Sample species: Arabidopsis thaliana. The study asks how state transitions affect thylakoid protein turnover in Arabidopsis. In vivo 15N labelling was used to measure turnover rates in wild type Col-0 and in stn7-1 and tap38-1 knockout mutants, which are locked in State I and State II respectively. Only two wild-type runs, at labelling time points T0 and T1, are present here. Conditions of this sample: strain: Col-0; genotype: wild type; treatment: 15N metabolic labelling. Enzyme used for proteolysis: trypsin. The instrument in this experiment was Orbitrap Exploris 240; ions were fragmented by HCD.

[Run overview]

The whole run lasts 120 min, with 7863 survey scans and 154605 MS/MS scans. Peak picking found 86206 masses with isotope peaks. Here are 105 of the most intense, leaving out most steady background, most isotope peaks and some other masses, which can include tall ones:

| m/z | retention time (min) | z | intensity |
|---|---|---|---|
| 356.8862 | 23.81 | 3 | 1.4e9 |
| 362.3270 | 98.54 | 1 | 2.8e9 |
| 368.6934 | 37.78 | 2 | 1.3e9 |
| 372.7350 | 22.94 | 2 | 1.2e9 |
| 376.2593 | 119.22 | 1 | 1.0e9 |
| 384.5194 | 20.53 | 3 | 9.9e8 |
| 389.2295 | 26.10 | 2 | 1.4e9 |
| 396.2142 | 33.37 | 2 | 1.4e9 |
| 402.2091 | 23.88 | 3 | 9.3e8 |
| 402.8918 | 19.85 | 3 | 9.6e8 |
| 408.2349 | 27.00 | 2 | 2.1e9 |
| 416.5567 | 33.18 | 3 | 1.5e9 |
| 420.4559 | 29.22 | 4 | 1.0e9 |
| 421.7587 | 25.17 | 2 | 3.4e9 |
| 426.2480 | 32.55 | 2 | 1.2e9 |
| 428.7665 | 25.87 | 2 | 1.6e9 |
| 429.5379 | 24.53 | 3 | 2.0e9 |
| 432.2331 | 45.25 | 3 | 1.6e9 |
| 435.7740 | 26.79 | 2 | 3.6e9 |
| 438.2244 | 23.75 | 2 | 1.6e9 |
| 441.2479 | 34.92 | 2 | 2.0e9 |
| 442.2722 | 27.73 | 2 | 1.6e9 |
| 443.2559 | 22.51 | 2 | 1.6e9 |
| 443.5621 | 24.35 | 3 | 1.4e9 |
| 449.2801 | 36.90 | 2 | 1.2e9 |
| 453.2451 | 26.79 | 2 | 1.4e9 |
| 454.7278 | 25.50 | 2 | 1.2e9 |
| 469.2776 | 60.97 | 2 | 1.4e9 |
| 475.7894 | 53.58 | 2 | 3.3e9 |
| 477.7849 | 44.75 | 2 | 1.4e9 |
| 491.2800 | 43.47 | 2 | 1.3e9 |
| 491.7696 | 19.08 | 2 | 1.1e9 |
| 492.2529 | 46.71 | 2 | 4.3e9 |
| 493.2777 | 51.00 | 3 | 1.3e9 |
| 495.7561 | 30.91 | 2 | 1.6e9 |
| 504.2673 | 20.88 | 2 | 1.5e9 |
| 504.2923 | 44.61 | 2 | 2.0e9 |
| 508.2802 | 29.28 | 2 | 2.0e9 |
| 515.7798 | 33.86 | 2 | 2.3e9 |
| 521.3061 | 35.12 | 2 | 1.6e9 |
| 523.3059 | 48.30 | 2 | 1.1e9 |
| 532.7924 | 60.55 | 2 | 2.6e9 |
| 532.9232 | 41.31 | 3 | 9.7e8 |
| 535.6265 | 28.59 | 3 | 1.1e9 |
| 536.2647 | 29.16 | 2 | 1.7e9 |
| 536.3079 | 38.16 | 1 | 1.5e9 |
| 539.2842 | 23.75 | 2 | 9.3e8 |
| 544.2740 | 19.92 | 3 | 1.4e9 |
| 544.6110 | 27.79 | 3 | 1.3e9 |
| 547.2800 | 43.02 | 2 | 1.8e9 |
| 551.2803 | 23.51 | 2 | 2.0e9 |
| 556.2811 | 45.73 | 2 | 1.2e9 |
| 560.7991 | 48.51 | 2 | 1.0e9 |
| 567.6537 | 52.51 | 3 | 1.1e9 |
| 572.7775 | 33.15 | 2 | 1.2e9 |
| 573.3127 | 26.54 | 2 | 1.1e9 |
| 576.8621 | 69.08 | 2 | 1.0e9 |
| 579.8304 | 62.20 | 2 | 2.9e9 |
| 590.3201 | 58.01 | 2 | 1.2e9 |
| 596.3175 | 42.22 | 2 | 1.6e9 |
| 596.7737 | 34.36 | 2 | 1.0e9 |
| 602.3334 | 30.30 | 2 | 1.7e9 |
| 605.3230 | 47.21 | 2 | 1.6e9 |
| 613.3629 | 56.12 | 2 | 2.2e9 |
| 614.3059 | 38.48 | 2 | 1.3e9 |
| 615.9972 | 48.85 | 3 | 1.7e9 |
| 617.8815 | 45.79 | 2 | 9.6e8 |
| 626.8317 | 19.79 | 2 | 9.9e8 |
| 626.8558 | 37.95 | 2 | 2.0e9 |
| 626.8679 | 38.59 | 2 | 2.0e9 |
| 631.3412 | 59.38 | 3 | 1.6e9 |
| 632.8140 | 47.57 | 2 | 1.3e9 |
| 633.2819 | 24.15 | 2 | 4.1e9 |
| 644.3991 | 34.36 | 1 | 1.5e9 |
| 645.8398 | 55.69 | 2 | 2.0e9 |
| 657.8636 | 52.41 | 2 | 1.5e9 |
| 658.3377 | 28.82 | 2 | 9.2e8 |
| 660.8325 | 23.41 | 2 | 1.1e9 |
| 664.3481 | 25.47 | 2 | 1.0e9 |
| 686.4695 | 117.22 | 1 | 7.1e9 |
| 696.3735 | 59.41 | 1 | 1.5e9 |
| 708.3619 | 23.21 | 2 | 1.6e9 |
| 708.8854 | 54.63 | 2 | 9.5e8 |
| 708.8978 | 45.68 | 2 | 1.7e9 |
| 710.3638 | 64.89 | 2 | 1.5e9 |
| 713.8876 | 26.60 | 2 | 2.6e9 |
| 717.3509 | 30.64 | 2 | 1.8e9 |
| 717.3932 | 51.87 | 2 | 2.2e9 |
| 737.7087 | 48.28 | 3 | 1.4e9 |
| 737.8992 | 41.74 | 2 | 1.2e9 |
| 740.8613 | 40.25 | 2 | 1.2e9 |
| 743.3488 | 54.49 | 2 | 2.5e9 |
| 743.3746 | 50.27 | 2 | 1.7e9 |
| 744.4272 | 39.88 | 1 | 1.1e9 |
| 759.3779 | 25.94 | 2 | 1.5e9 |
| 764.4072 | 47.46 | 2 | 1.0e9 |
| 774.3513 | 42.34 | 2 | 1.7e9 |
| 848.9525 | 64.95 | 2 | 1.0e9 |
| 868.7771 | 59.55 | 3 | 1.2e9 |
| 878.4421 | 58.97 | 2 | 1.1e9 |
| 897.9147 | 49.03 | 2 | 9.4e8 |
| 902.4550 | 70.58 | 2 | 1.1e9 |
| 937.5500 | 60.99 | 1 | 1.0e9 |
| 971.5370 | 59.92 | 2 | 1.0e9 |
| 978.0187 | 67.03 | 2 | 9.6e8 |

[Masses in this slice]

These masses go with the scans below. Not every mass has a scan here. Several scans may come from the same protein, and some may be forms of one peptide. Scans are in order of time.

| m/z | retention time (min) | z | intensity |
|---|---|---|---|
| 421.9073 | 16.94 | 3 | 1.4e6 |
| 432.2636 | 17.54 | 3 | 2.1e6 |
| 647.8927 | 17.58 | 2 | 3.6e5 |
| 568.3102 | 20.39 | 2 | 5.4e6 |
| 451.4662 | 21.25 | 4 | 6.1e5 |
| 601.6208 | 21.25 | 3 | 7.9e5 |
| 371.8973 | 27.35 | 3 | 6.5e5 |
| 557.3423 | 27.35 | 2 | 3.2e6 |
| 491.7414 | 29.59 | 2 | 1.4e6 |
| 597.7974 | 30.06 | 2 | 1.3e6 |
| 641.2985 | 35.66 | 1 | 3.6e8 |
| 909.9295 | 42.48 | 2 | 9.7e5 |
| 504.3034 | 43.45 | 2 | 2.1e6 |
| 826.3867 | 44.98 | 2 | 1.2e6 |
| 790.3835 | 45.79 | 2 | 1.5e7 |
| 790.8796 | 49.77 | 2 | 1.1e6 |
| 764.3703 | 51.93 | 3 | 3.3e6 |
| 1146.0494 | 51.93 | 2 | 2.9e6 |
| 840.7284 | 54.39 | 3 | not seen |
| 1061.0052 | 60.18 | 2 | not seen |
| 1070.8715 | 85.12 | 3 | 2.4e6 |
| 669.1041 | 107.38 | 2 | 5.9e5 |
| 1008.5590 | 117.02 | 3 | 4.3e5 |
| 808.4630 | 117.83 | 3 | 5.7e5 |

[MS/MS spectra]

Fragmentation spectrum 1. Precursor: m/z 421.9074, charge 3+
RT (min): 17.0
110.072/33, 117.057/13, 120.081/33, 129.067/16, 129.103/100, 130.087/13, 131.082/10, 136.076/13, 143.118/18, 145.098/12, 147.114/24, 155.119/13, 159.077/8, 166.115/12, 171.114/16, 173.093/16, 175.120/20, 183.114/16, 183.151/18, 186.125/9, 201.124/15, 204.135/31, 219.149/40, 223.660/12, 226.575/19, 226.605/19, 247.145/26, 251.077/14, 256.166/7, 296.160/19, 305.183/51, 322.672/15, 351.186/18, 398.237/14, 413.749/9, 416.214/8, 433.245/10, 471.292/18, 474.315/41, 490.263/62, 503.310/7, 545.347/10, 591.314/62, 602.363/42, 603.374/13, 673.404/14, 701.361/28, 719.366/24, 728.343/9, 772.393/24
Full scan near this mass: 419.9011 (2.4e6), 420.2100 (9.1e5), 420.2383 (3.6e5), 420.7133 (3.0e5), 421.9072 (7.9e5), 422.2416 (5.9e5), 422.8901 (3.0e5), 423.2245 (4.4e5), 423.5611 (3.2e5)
Peaks accounted for: 147.11 y1 +K; 204.14 y2 +G; 305.18 y3 +T; 433.25 y4 +Q; 490.26 y5 +G; 591.31 y6 +T; 296.16 y6 2+; 719.37 y8 +GA; 474.32 b4; 545.35 b5 +A; 602.36 b6 +G; 673.40 b7 +A; 129.10 y1-H2O; 130.09 y1-NH3; 186.13 y2-H2O; 416.21 y4-NH3; 322.67 y7-H2O 2+; 701.36 y8-H2O; 351.19 y8-H2O 2+; 772.39 y9-H2O; 129.07 internal AG; 131.08 internal TG-CO; 143.12 internal VA-CO; 145.10 internal AT-CO; 159.08 internal TG; 171.11 internal VA; 173.09 internal AT; 219.15 internal VF-CO; 247.15 internal VF; 120.08 immonium F
Assignment: KVFVAGATGQTGK
Confidence: secure, 99%
Source protein: Uncharacterized protein At2g34460, chloroplastic (At2g34460, Q8H124)

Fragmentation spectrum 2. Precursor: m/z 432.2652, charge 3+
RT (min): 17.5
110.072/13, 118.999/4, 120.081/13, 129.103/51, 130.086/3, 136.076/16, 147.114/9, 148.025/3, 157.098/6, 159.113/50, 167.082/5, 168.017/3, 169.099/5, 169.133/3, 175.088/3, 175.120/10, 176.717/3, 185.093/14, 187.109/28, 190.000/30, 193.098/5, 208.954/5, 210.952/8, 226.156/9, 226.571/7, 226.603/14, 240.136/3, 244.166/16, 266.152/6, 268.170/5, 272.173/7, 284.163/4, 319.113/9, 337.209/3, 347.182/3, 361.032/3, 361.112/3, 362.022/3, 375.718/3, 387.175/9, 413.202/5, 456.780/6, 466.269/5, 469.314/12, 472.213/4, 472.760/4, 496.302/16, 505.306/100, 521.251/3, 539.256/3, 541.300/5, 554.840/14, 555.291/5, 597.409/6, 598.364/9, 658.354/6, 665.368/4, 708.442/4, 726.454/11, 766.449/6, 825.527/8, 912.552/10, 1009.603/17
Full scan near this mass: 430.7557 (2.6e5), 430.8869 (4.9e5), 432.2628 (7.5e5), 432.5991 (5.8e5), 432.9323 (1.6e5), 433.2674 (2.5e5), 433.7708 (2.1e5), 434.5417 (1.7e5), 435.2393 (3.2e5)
Peaks accounted for: 147.11 y1 +K; 244.17 y2 +P; 469.31 y4 +PK; 597.41 y5 +K; 726.45 y6 +E; 825.53 y7 +V; 912.55 y8 +S; 456.78 y8 2+; 1009.60 y9 +P; 505.31 y9 2+; 337.21 y9 3+; 554.84 y10 2+ +V; 598.36 y11 2+ +S; 187.11 b2 +VS; 129.10 y1-H2O; 130.09 y1-NH3; 226.16 y2-H2O; 708.44 y6-H2O; 496.30 y9-H2O 2+; 169.10 b2-H2O; 268.17 b3-H2O; 159.11 a2; 157.10 internal PS-CO; 167.08 internal PS-H2O; 185.09 internal PS; 266.15 internal SVP-H2O; 284.16 internal SVP; 413.20 internal PSVE; 541.30 internal PSVEK
Assignment: VSVPSVEKPKPK
Confidence: secure, 99%
Source protein: Uridine 5'-monophosphate synthase (PYRE-F, Q42586)

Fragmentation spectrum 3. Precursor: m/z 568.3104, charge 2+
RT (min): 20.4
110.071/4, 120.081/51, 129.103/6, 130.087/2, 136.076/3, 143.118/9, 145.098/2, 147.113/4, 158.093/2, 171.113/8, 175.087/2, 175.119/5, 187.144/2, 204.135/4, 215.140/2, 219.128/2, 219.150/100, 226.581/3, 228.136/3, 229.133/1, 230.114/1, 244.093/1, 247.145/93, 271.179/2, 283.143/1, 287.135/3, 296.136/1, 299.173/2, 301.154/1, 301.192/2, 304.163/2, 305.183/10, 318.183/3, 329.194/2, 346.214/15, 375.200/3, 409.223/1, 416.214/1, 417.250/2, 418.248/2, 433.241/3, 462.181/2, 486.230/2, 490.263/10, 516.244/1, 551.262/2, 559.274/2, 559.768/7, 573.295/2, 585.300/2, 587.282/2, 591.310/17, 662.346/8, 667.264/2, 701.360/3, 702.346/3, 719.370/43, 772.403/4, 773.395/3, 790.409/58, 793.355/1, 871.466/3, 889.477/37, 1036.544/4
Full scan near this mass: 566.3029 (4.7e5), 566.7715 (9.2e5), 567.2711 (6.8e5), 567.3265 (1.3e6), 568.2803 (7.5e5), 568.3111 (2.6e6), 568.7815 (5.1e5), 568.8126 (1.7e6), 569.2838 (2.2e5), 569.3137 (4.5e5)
Compared with scan 1, the neutral mass is about 128.09 Da lighter. The peaks in common include that scan's y1, y2, y3, y4, y5, y6 and y8. Shifted by that mass: that scan's b4 to 346.21 (b3 here), b5 to 417.25 (b4 here).
Peaks accounted for: 147.11 y1 +K; 204.14 y2 +G; 305.18 y3 +T; 433.24 y4 +Q; 490.26 y5 +G; 591.31 y6 +T; 662.35 y7 +A; 719.37 y8 +G; 790.41 y9 +A; 889.48 y10 +V; 1036.54 y11 +F; 247.15 b2 +VF; 346.21 b3 +V; 417.25 b4 +A; 129.10 y1-H2O; 130.09 y1-NH3; 416.21 y4-NH3; 573.30 y6-H2O; 701.36 y8-H2O; 702.35 y8-NH3; 772.40 y9-H2O; 871.47 y10-H2O; 229.13 b2-H2O; 219.15 a2; 143.12 internal VA-CO; 171.11 internal VA; 228.14 internal VAG; 230.11 internal QT; 287.14 internal TGQ; 299.17 internal VAGA; 301.15 internal AGAT; 318.18 internal FVA; 375.20 internal FVAG; 120.08 immonium F
Assignment: VFVAGATGQTGK
Confidence: secure, 99%
Source protein: Uncharacterized protein At2g34460, chloroplastic (At2g34460, Q8H124)

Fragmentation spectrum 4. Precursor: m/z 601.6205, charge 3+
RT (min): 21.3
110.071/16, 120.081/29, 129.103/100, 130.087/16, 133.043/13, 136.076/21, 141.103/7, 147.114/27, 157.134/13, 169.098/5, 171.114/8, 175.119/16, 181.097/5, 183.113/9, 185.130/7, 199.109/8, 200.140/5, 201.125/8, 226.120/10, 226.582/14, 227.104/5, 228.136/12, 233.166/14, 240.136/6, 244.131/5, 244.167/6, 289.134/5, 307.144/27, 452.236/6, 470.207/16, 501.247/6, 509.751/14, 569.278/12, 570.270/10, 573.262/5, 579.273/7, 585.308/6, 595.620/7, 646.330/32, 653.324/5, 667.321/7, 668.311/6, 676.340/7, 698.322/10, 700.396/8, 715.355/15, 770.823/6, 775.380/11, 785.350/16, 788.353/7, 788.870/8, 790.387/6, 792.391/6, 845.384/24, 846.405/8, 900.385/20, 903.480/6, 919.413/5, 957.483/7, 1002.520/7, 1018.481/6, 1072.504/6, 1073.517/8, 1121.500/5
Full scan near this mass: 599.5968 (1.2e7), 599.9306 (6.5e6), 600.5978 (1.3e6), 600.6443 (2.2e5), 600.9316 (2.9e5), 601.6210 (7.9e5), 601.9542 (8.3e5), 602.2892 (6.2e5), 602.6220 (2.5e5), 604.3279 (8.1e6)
Peaks accounted for: 147.11 y1 +K; 307.14 y2 +C(+57.02); 470.21 y3 +Y; 569.28 y4 +V; 698.32 y5 +E; 785.35 y6 +S; 900.39 y7 +D; 788.35 y12 2+; 845.38 y13 2+ +N; 228.14 b2 +LN; 646.33 b5 +FRD; 775.38 b6 +E; 903.48 b7 +K; 452.24 b7 2+; 1018.48 b8 +D; 509.75 b8 2+; 667.32 b11 2+ +SEV; 129.10 y1-H2O; 130.09 y1-NH3; 289.13 y2-H2O; 501.25 b8-NH3 2+; 200.14 a2; 595.62 precursor-H2O 3+; 244.13 internal KD; 120.08 immonium F; 133.04 immonium C(cam); 136.08 immonium Y
Assignment: LNFRDEKDSEVYC(+57.02)K
Confidence: secure, 99%
Source protein: Transmembrane 9 superfamily member 3 (TMN3, Q9ZPS7)

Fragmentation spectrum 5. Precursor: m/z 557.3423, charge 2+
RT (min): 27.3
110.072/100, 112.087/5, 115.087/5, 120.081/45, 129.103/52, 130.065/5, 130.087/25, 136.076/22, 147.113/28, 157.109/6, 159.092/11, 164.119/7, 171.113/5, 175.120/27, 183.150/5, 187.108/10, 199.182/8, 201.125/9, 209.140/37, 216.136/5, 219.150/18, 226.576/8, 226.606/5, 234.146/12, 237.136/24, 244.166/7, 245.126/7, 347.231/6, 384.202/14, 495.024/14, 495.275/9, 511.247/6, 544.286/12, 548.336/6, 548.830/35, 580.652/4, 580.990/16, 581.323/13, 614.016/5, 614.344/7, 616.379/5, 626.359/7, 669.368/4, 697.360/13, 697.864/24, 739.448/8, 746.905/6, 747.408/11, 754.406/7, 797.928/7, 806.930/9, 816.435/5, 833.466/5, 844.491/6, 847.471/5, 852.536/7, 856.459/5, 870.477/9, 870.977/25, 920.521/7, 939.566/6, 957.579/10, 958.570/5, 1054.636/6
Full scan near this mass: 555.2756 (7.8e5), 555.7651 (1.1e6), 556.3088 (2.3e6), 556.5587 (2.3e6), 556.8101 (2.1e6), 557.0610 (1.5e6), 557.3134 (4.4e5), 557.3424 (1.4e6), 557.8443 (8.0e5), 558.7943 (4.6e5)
Peaks accounted for: 175.12 y1 +R; 616.38 y5; 844.49 y7 +VE; 957.58 y8 +I; 626.36 b5; 739.45 b6 +L; 852.54 b7 +L; 939.57 b8 +S; 157.11 y1-H2O; 245.13 y2-NH3; 548.34 precursor-H2O 2+; 548.83 precursor-NH3 2+; 112.09 immonium R-NH3
Assignment: RIVEQLLSR
Confidence: probable, 90%
Source protein: Uncharacterized protein At2g34460, chloroplastic (At2g34460, Q8H124)

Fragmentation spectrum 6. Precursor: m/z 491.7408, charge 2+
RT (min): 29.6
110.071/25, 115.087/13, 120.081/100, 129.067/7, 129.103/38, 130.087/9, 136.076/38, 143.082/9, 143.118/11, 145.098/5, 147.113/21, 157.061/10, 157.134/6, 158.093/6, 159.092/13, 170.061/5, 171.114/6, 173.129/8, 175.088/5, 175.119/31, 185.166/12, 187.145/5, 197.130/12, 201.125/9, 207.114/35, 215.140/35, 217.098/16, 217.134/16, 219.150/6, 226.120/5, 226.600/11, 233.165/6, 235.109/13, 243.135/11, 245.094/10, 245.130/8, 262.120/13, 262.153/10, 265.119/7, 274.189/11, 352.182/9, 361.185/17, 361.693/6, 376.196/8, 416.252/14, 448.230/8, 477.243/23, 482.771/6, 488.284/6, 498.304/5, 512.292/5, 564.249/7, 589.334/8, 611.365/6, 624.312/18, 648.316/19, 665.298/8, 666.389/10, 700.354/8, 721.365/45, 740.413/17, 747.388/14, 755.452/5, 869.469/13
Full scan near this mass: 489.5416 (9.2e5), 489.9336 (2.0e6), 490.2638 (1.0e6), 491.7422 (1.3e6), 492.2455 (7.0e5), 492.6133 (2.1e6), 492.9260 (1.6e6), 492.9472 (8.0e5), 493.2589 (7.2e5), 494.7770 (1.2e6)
Peaks accounted for: 175.12 y1 +R; 376.20 y4 +GSG; 477.24 y5 +T; 624.31 y6 +F; 721.37 y7 +P; 361.19 y7 2+; 262.12 b2 +FN; 158.09 y1-NH3; 352.18 y7-H2O 2+; 245.09 b2-NH3; 120.08 immonium F
Assignment: FNPFTGSGR
Confidence: probable, 90%
Source protein: hypothetical protein (AT9943_LOCUS17890, A0A7G2F3Z3)

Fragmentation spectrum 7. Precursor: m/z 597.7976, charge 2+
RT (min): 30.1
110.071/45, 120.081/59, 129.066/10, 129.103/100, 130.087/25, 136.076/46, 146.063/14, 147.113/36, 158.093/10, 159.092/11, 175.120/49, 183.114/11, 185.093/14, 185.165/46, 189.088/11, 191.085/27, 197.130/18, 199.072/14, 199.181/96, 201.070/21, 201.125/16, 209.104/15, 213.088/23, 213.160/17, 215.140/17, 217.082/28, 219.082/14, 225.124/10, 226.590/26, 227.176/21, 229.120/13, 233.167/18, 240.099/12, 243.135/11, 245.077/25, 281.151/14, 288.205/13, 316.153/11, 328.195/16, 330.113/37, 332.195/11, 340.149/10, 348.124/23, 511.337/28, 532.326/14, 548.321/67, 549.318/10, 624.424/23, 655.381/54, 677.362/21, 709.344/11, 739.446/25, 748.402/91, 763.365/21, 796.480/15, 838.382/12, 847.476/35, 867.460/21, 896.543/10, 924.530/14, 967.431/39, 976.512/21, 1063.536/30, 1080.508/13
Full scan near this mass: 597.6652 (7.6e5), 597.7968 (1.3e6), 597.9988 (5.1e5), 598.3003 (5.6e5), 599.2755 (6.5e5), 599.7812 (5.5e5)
Peaks accounted for: 175.12 y1 +R; 288.21 y2 +I; 548.32 y4 +PY; 677.36 y5 +E; 748.40 y6 +A; 847.48 y7 +V; 976.51 y8 +E; 1063.54 y9 +S; 219.08 b2 +MS; 348.12 b3 +E; 158.09 y1-NH3; 201.07 b2-H2O; 330.11 b3-H2O; 191.09 a2; 316.15 internal SEV; 136.08 immonium Y
Assignment: MSEVAEPYIR
Confidence: secure, 99%
Source protein: Uridylate kinase PUMPKIN, chloroplastic (PUMPKIN, Q9LSA9)
Further peaks fit a co-eluting peptide: RLVAAIDGQPDPGGPTVK, 3+, precursor 597.67. Ions: 147.11 y1; 511.34 b5; 624.42 b6; 655.38 y7; 739.45 b7; 867.46 y9; 924.53 b9

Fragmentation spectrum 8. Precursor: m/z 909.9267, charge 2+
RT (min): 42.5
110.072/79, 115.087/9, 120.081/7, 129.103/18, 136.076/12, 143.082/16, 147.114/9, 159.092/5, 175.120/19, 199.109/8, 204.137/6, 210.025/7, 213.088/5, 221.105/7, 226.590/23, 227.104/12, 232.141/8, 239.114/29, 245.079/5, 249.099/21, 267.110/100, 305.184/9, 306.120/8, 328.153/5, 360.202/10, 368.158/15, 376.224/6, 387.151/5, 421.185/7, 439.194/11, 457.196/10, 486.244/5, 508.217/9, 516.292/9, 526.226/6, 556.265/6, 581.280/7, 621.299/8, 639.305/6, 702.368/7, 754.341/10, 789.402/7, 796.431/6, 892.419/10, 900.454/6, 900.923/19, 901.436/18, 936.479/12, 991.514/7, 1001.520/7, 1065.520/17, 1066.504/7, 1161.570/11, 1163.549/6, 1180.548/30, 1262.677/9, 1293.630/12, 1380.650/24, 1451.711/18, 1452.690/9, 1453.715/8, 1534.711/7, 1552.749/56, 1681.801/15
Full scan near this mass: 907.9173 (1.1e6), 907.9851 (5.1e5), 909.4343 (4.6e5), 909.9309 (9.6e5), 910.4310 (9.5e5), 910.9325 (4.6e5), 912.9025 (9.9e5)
Peaks accounted for: 175.12 y1 +R; 1380.65 y12; 1451.71 y13 +A; 1552.75 y14 +T; 1681.80 y15 +E; 267.11 b2 +HE; 368.16 b3 +T; 439.19 b4 +A; 1534.71 y14-H2O; 249.10 b2-H2O; 421.19 b4-H2O; 239.11 a2; 900.92 precursor-H2O 2+; 110.07 immonium H; 120.08 immonium F; 159.09 immonium W
Assignment: HETADINTFSWGVADR
Confidence: probable, 90%
Source protein: Glutamine synthetase cytosolic isozyme 1-5 (GLN1-5, Q8GXW5)

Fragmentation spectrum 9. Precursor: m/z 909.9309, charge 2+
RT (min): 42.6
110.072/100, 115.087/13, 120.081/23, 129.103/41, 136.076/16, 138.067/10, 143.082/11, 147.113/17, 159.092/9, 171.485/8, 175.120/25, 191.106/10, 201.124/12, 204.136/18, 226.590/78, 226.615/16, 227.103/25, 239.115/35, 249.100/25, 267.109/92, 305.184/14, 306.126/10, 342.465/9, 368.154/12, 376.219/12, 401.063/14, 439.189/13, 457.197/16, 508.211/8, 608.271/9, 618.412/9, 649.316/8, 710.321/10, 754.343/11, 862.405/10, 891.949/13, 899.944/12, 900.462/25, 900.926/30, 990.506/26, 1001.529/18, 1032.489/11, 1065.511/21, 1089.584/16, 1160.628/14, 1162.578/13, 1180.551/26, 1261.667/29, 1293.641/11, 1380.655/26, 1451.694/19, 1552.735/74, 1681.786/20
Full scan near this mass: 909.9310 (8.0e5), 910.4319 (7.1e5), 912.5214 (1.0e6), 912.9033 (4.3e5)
The same precursor as scan 8 and at about the same time. Shared peaks include scan 8's b2, b3, b4, y1, y12, y13, y14 and y15.
Peaks accounted for: 175.12 y1 +R; 1380.66 y12; 1451.69 y13 +A; 1552.74 y14 +T; 1681.79 y15 +E; 267.11 b2 +HE; 368.15 b3 +T; 439.19 b4 +A; 249.10 b2-H2O; 239.12 a2; 900.93 precursor-H2O 2+; 110.07 immonium H; 120.08 immonium F; 159.09 immonium W
Assignment: HETADINTFSWGVADR
Confidence: probable, 85%
Source protein: Glutamine synthetase cytosolic isozyme 1-5 (GLN1-5, Q8GXW5)

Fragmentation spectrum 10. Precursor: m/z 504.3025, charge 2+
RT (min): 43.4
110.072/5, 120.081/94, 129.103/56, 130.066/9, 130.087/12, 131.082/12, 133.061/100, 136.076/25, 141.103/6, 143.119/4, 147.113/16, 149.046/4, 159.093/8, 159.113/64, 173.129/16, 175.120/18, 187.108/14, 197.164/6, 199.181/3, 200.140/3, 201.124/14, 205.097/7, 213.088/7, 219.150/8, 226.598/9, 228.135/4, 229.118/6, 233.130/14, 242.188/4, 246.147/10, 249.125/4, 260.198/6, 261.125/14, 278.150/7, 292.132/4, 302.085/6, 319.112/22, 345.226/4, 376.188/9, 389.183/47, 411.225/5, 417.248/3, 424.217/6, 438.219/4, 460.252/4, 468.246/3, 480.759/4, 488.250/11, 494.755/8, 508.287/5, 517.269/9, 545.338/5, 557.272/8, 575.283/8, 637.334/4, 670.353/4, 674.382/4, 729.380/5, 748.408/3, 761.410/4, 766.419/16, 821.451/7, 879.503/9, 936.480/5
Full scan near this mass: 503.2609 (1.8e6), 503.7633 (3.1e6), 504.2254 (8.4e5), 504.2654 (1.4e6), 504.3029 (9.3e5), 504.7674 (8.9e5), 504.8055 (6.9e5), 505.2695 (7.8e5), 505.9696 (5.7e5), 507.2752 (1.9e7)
Peaks accounted for: 147.11 y1 +K; 260.20 y2 +L; 766.42 y6; 879.50 y7 +L; 242.19 b2 +KL; 748.41 b6; 129.10 y1-H2O; 130.09 y1-NH3; 120.08 immonium F
Assignment: KLFDIMLK
Confidence: secure, 98%
Source protein: Uridine 5'-monophosphate synthase (PYRE-F, Q42586)

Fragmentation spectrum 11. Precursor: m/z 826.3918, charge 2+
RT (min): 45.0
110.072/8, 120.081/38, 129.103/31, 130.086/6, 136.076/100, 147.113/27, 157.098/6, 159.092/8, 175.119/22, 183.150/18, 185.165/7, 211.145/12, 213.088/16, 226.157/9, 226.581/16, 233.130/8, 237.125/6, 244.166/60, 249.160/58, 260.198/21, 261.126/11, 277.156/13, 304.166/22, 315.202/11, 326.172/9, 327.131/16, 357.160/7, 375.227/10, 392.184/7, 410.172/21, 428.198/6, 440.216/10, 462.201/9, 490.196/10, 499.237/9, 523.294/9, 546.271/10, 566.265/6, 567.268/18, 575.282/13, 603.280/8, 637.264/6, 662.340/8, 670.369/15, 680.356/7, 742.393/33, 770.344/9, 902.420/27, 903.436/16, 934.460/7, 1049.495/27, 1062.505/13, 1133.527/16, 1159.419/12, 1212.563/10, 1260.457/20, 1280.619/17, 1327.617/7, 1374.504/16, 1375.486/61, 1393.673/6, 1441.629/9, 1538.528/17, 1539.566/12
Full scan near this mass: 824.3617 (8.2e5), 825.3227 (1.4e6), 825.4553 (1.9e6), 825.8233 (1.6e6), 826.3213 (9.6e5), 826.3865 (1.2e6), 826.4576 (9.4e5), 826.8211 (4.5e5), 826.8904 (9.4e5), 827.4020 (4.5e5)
Peaks accounted for: 147.11 y1 +K; 244.17 y2 +P; 315.20 y3 +A; 546.27 y5 +C(+57.02)A; 742.39 y7 +PV; 902.42 y8 +C(+57.02); 1049.50 y9 +F; 1212.56 y10 +Y; 1441.63 y12 +DN; 211.15 b2 +LP; 326.17 b3 +D; 440.22 b4 +N; 603.28 b5 +Y; 129.10 y1-H2O; 130.09 y1-NH3; 226.16 y2-H2O; 183.15 a2; 575.28 a5; 327.13 internal PDN; 357.16 internal C(+57.02)PV; 428.20 internal PVC(+57.02)A; 490.20 internal PDNY; 499.24 internal PVC(+57.02)AA; 637.26 internal PDNYF; 120.08 immonium F; 136.08 immonium Y
Assignment: LPDNYFC(+57.02)PVC(+57.02)AAPK
Confidence: secure, 99%
Source protein: Rubredoxin-like domain-containing protein (At5g51010, A0A178UGM8)

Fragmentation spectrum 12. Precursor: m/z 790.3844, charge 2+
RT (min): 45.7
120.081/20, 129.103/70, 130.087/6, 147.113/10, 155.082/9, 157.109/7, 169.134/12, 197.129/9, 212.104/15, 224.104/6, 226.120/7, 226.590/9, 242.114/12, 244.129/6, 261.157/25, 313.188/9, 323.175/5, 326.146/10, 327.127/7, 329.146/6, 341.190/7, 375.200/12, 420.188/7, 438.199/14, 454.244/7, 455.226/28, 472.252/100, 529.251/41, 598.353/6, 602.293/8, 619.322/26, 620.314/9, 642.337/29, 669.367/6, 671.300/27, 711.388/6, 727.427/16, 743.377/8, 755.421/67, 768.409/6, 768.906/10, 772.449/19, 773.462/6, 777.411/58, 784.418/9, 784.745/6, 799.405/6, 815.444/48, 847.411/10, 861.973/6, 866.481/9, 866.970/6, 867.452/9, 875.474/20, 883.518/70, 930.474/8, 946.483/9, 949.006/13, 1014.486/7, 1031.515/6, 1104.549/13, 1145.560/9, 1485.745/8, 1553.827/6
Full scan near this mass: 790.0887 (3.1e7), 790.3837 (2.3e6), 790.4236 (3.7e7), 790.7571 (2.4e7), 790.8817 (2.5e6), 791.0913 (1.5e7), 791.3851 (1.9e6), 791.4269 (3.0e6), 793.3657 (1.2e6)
Peaks accounted for: 946.48 y8; 1104.55 y10 +GT; 329.15 b3 +VDN; 847.41 b8; 157.11 y1-H2O; 120.08 immonium F
Assignment: VDNFGTVNLVDAC(+57.02)R
Confidence: probable, 90%
Source protein: Uncharacterized protein At2g34460, chloroplastic (At2g34460, Q8H124)
Further peaks fit a co-eluting peptide: RWADIIKPGSVNTDPVFPNNK, 3+, precursor 790.09. Ions: 147.11 y1; 261.16 y2; 375.20 y3; 472.25 y4; 529.25 b4; 619.32 y5; 642.34 b5; 755.42 b6; 815.44 y7; 883.52 b7; 930.47 y8; 1031.52 y9; 1145.56 y10

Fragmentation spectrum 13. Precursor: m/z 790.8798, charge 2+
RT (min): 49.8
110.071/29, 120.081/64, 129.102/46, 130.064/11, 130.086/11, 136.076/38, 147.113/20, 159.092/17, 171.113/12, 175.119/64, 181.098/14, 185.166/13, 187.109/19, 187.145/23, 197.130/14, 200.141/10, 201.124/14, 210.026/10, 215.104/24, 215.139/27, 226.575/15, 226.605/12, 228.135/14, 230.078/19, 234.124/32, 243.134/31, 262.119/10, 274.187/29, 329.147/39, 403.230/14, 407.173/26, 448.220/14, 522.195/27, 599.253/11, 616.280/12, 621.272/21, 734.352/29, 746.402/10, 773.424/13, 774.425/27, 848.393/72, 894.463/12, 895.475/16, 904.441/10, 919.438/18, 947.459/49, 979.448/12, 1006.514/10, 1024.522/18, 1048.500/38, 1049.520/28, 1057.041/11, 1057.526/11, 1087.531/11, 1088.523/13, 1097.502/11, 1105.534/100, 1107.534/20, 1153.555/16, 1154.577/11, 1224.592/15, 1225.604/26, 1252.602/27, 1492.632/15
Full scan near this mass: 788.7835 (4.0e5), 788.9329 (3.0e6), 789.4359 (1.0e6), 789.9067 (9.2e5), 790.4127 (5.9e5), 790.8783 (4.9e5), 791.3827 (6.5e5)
Peaks accounted for: none made
Assignment: unidentified

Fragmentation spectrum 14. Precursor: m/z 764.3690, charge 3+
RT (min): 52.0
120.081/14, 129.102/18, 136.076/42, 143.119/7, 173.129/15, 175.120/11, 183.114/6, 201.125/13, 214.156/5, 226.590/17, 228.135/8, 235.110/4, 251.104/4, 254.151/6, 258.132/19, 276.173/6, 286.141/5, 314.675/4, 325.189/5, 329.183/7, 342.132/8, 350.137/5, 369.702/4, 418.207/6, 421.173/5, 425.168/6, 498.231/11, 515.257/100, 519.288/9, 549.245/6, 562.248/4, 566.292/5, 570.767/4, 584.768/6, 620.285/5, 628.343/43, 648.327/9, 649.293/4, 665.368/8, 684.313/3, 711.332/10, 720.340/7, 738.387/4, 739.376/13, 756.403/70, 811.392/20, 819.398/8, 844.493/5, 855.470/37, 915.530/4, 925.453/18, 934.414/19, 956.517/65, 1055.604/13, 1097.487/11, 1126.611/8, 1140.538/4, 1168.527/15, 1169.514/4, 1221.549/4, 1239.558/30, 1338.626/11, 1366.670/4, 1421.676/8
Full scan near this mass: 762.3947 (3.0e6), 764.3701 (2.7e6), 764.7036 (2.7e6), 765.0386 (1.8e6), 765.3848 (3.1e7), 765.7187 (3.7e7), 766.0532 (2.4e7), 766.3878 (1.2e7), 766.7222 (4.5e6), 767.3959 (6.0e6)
Peaks accounted for: 175.12 y1 +R; 519.29 y5; 648.33 y6 +E; 811.39 y7 +Y; 1140.54 y10 +DTL; 1366.67 y12 +PE; 566.29 b6; 665.37 b7 +V; 925.45 b9 +ME; 136.08 immonium Y
Assignment: PPTGNVVMEPEDTLYEGSISR
Confidence: probable, 85%
Source protein: Uncharacterized protein At2g34460, chloroplastic (At2g34460, Q8H124)

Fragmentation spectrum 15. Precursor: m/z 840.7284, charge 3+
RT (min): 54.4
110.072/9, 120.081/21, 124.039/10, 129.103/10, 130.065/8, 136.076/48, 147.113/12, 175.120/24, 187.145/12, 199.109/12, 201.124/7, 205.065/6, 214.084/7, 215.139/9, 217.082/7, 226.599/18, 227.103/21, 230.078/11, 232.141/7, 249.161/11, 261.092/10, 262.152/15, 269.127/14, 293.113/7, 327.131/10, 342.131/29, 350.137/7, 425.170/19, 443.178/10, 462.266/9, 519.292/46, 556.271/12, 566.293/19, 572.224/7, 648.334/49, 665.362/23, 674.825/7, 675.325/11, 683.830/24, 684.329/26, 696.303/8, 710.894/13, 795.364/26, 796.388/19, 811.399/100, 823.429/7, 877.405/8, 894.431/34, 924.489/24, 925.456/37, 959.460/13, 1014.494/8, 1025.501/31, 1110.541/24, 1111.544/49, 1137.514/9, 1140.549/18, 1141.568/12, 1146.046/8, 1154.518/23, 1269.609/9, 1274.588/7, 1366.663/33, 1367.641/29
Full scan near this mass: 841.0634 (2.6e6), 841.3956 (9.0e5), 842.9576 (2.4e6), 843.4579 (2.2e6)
Compared with scan 14, the neutral mass is about 229.08 Da heavier. The peaks in common include that scan's y1, y5, y6, y7, y10 and y12. Moved by the same mass: that scan's b6 to 795.36 (b8 here), b7 to 894.43 (b9 here), b9 to 1154.52 (b11 here).
Peaks accounted for: 175.12 y1 +R; 262.15 y2 +S; 462.27 y4 +SI; 519.29 y5 +G; 648.33 y6 +E; 811.40 y7 +Y; 924.49 y8 +L; 1140.55 y10 +DT; 1269.61 y11 +E; 1366.66 y12 +P; 683.83 y12 2+; 1146.05 y21 2+; 230.08 b2 +ND; 327.13 b3 +P; 696.30 b7; 795.36 b8 +V; 894.43 b9 +V; 1154.52 b11 +ME; 674.83 y12-H2O 2+; 675.33 y12-NH3 2+; 877.41 b9-NH3; 187.15 internal TL-CO; 199.11 internal PT; 201.12 internal SI; 215.14 internal TL; 217.08 internal DT; 227.10 internal EP; 261.09 internal ME; 293.11 internal YE; 342.13 internal PED; 350.14 internal YEG; 443.18 internal PEDT; 566.29 internal PPTGNV; 136.08 immonium Y; 684.33 y12 2+ isotope
Assignment: NDPPTGNVVMEPEDTLYEGSISR
Confidence: secure, 99%
Source protein: Uncharacterized protein At2g34460, chloroplastic (At2g34460, Q8H124)

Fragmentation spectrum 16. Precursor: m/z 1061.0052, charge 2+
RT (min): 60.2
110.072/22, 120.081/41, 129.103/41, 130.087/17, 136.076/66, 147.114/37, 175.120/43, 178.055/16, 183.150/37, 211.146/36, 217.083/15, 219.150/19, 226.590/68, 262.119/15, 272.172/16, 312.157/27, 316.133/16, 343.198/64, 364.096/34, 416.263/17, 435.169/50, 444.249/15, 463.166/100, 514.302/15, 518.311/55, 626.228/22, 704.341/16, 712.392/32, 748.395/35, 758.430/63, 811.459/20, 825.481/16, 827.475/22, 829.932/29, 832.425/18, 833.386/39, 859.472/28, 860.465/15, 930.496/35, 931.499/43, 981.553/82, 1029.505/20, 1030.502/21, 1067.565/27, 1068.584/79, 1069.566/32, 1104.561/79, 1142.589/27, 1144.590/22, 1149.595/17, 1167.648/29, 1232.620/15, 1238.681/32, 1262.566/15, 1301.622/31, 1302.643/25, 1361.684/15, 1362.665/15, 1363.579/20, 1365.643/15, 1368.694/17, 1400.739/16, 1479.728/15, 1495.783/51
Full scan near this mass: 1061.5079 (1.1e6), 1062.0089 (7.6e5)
Peaks accounted for: 147.11 y1 +K; 758.43 y7; 859.47 y8 +T; 930.50 y9 +A; 1067.57 y10 +H; 1495.78 y14; 748.40 y14 2+; 829.93 y15 2+ +Y; 364.10 b3 +C(+39.99)GY; 463.17 b4 +V; 626.23 b5 +Y; 1363.58 b12; 129.10 y1-H2O; 130.09 y1-NH3; 435.17 a4; 316.13 internal PSM; 110.07 immonium H; 136.08 immonium Y
Assignment: C(+39.99)GYVYPSMIHATPGVQMVK
Confidence: uncertain, 40%
Source protein: Uridine 5'-monophosphate synthase (PYRE-F, Q42586), if the peptide is right

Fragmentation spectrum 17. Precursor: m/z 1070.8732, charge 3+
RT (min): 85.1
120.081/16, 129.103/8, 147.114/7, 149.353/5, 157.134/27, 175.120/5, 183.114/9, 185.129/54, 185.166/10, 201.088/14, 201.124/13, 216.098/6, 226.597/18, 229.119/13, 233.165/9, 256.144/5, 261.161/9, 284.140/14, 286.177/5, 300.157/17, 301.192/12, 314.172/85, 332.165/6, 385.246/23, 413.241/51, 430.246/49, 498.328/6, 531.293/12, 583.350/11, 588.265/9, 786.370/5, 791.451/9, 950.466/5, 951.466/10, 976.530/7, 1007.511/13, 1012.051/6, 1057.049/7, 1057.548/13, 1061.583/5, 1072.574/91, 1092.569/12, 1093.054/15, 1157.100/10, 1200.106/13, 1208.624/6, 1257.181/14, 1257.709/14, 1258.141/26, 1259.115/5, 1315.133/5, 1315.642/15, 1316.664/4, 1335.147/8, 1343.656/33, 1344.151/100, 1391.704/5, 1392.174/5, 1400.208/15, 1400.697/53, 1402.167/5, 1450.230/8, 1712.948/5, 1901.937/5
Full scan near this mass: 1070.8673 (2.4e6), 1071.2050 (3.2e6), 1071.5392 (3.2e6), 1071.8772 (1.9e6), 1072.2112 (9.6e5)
Peaks accounted for: 147.11 y1 +K; 430.25 y3 +PW; 531.29 y4 +T; 791.45 y6 +IF; 950.47 y16 2+; 185.13 b2 +LA; 314.17 b3 +E; 413.24 b4 +V; 583.35 b6 +IG; 129.10 y1-H2O; 157.13 a2; 286.18 a3; 385.25 a4; 300.16 internal AEV; 120.08 immonium F
Assignment: LAEVIGDDSQAVIC(+57.02)ATGFRPGFDIFTPWK
Confidence: probable, 90%
Source protein: Uncharacterized protein At2g34460, chloroplastic (At2g34460, Q8H124)

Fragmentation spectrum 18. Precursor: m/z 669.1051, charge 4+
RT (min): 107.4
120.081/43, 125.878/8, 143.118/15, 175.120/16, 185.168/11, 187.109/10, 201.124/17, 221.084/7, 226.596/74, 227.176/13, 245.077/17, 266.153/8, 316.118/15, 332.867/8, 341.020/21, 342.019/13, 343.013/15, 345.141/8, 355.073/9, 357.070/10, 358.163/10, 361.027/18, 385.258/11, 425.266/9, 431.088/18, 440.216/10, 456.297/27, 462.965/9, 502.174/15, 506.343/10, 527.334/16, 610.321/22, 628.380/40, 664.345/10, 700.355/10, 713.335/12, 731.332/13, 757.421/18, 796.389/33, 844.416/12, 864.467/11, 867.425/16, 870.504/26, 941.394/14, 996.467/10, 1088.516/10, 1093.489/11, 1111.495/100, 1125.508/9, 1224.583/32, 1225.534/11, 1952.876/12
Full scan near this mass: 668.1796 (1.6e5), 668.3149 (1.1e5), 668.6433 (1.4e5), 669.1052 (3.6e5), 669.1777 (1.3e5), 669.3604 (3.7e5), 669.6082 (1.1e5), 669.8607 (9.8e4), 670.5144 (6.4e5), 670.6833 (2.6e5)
Peaks accounted for: 175.12 y1 +R; 385.26 y3 +PL; 456.30 y4 +A; 527.33 y5 +A; 628.38 y6 +T; 757.42 y7 +E; 870.50 y8 +L; 345.14 b3 +DQT; 731.33 b6 +C(+57.02)LI; 844.42 b7 +I; 713.34 b6-H2O; 664.35 precursor-H2O 4+; 358.16 internal IED
Assignment: DQTC(+57.02)LIIEDLVTSGASVLETAAPLR with an M+1 precursor
Confidence: probable, 90%
Source protein: Uridine 5'-monophosphate synthase (PYRE-F, Q42586)

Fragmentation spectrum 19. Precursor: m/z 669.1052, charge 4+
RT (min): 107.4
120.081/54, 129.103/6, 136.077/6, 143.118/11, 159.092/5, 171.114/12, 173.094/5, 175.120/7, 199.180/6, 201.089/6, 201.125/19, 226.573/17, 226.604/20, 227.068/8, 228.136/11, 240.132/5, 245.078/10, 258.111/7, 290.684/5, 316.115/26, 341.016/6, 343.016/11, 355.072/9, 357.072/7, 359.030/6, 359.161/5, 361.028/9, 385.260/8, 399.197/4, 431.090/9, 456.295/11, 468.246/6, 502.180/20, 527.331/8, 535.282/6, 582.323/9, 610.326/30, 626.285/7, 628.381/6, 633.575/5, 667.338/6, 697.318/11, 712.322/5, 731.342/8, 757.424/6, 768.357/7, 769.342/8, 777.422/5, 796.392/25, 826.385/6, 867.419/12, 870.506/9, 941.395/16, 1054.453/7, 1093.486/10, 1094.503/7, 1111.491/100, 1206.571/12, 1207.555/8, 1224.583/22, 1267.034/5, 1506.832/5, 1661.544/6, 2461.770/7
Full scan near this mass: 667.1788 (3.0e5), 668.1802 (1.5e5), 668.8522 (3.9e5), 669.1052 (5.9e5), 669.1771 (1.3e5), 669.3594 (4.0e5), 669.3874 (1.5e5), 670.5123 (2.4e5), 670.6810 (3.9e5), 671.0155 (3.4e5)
Peaks accounted for: 175.12 y1 +R; 385.26 y3 +PL; 456.30 y4 +A; 527.33 y5 +A; 628.38 y6 +T; 757.42 y7 +E; 870.51 y8 +L; 731.34 b6; 227.07 b2-NH3
Assignment: DQTC(+57.02)LIIEDLVTSGASVLETAAPLR with an M+1 precursor
Confidence: probable, 90%
Source protein: Uridine 5'-monophosphate synthase (PYRE-F, Q42586)

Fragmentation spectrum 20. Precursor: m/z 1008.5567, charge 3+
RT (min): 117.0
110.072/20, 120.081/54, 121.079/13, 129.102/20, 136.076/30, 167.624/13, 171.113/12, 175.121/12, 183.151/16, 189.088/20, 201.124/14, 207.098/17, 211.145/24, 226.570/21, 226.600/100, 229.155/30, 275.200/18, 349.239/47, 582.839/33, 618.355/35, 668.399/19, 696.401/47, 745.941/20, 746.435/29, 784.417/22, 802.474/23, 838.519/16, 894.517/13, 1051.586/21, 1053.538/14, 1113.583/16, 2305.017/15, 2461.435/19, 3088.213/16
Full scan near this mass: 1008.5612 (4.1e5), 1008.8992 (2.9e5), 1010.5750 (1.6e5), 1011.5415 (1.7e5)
Peaks accounted for: 207.10 y2 +TS; 784.42 b8; 1051.59 b11 +PIG; 582.84 b12 2+ +I; 618.36 b13 2+ +A; 696.40 b15 2+ +VG; 745.94 b16 2+ +V; 802.47 b17 2+ +L; 894.52 b19 2+ +AL; 189.09 y2-H2O; 120.08 immonium F; 136.08 immonium Y
Assignment: DEAVGKALPIGIAVGVLALAALYFYVNSTS with an M+1 precursor
Confidence: uncertain, 60%
Other possibilities: DEAVGKALPIGIAVGVLALAALYFYVN(+0.98)STS (outside chance, 30%)
Deamidation and a 13C precursor both add about 1 Da.
Source protein: Rubredoxin-like domain-containing protein (At5g51010, A0A178UGM8)

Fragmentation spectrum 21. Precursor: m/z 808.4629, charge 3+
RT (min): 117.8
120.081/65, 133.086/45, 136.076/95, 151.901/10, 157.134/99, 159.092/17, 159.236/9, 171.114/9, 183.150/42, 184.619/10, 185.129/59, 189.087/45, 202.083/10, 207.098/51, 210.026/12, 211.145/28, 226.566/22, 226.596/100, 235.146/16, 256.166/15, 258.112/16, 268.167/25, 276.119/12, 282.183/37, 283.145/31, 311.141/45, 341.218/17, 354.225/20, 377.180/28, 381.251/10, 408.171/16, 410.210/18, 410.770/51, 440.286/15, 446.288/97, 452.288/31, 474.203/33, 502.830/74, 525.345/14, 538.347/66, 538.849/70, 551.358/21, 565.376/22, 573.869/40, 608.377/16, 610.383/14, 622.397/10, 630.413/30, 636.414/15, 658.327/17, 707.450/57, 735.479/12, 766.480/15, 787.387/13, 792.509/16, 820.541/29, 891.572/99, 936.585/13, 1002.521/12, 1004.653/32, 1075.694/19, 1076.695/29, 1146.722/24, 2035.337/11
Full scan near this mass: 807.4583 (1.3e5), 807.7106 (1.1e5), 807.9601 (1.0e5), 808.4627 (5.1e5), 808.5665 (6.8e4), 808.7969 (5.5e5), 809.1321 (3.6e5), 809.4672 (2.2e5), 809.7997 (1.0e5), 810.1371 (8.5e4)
Peaks accounted for: 207.10 y2 +TS; 408.17 y4 +NS; 185.13 b2 +AL; 282.18 b3 +P; 452.29 b5 +IG; 565.38 b6 +I; 636.41 b7 +A; 735.48 b8 +V; 792.51 b9 +G; 891.57 b10 +V; 1004.65 b11 +L; 1075.69 b12 +A; 189.09 y2-H2O; 276.12 y3-H2O; 157.13 a2; 256.17 internal VGV; 268.17 internal PIG; 341.22 internal GIAV; 381.25 internal LPIG; 410.21 internal FYV; 474.20 internal YFY; 551.36 internal PIGIAV; 120.08 immonium F; 136.08 immonium Y
Assignment: ALPIGIAVGVLALAALYFYVNSTS
Confidence: probable, 95%
Source protein: Rubredoxin-like domain-containing protein (At5g51010, A0A178UGM8)

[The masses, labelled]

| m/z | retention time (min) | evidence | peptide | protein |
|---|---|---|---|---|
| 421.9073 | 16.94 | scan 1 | KVFVAGATGQTGK | At2g34460 |
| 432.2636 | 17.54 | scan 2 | VSVPSVEKPKPK | PYRE-F |
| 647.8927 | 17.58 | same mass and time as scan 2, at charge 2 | VSVPSVEKPKPK | PYRE-F |
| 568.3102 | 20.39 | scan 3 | VFVAGATGQTGK | At2g34460 |
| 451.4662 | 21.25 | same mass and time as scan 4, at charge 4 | LNFRDEKDSEVYC(+57.02)K | TMN3 |
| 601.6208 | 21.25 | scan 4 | LNFRDEKDSEVYC(+57.02)K | TMN3 |
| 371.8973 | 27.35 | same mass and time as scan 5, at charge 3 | RIVEQLLSR | At2g34460 |
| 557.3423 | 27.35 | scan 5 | RIVEQLLSR | At2g34460 |
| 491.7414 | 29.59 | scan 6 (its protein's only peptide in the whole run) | FNPFTGSGR | hypothetical protein (A0A7G2F3Z3) (rests on one peptide) |
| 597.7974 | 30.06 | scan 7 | MSEVAEPYIR | PUMPKIN |
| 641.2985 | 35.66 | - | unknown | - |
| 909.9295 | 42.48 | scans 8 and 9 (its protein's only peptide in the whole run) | HETADINTFSWGVADR | GLN1-5 (rests on one peptide) |
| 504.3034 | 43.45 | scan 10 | KLFDIMLK | PYRE-F |
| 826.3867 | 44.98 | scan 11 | LPDNYFC(+57.02)PVC(+57.02)AAPK | Rubredoxin-like domain-containing protein (A0A178UGM8) |
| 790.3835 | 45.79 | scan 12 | VDNFGTVNLVDAC(+57.02)R | At2g34460 |
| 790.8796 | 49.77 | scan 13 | unknown | - |
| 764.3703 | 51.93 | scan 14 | PPTGNVVMEPEDTLYEGSISR | At2g34460 |
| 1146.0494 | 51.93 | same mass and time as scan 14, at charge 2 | PPTGNVVMEPEDTLYEGSISR | At2g34460 |
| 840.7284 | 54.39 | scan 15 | NDPPTGNVVMEPEDTLYEGSISR | At2g34460 |
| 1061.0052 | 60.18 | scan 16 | C(+39.99)GYVYPSMIHATPGVQMVK (only a guess) | PYRE-F, if the peptide is right |
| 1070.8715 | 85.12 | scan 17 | LAEVIGDDSQAVIC(+57.02)ATGFRPGFDIFTPWK | At2g34460 |
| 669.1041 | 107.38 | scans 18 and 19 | DQTC(+57.02)LIIEDLVTSGASVLETAAPLR with an M+1 precursor | PYRE-F |
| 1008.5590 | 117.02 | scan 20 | DEAVGKALPIGIAVGVLALAALYFYVNSTS with an M+1 precursor (uncertain) | Rubredoxin-like domain-containing protein (A0A178UGM8) |
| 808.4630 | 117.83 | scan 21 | ALPIGIAVGVLALAALYFYVNSTS | Rubredoxin-like domain-containing protein (A0A178UGM8) |

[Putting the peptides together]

- Scans 1, 3, 5, 12, 14, 15 and 17: 7 peptides of Uncharacterized protein At2g34460, chloroplastic (At2g34460, Q8H124). These scans cover residues 48-69, 107-149 and 214-236 of its 280 residues.
- Scans 2, 10, 18 and 19: 3 peptides of Uridine 5'-monophosphate synthase (PYRE-F, Q42586). These scans cover residues 111-135, 202-213 and 233-240 of its 476 residues. Scan 16 may belong here too.
- Scans 11, 20 and 21: 3 peptides of Rubredoxin-like domain-containing protein (At5g51010, A0A178UGM8). These scans cover residues 82-95 and 125-154 of its 154 residues.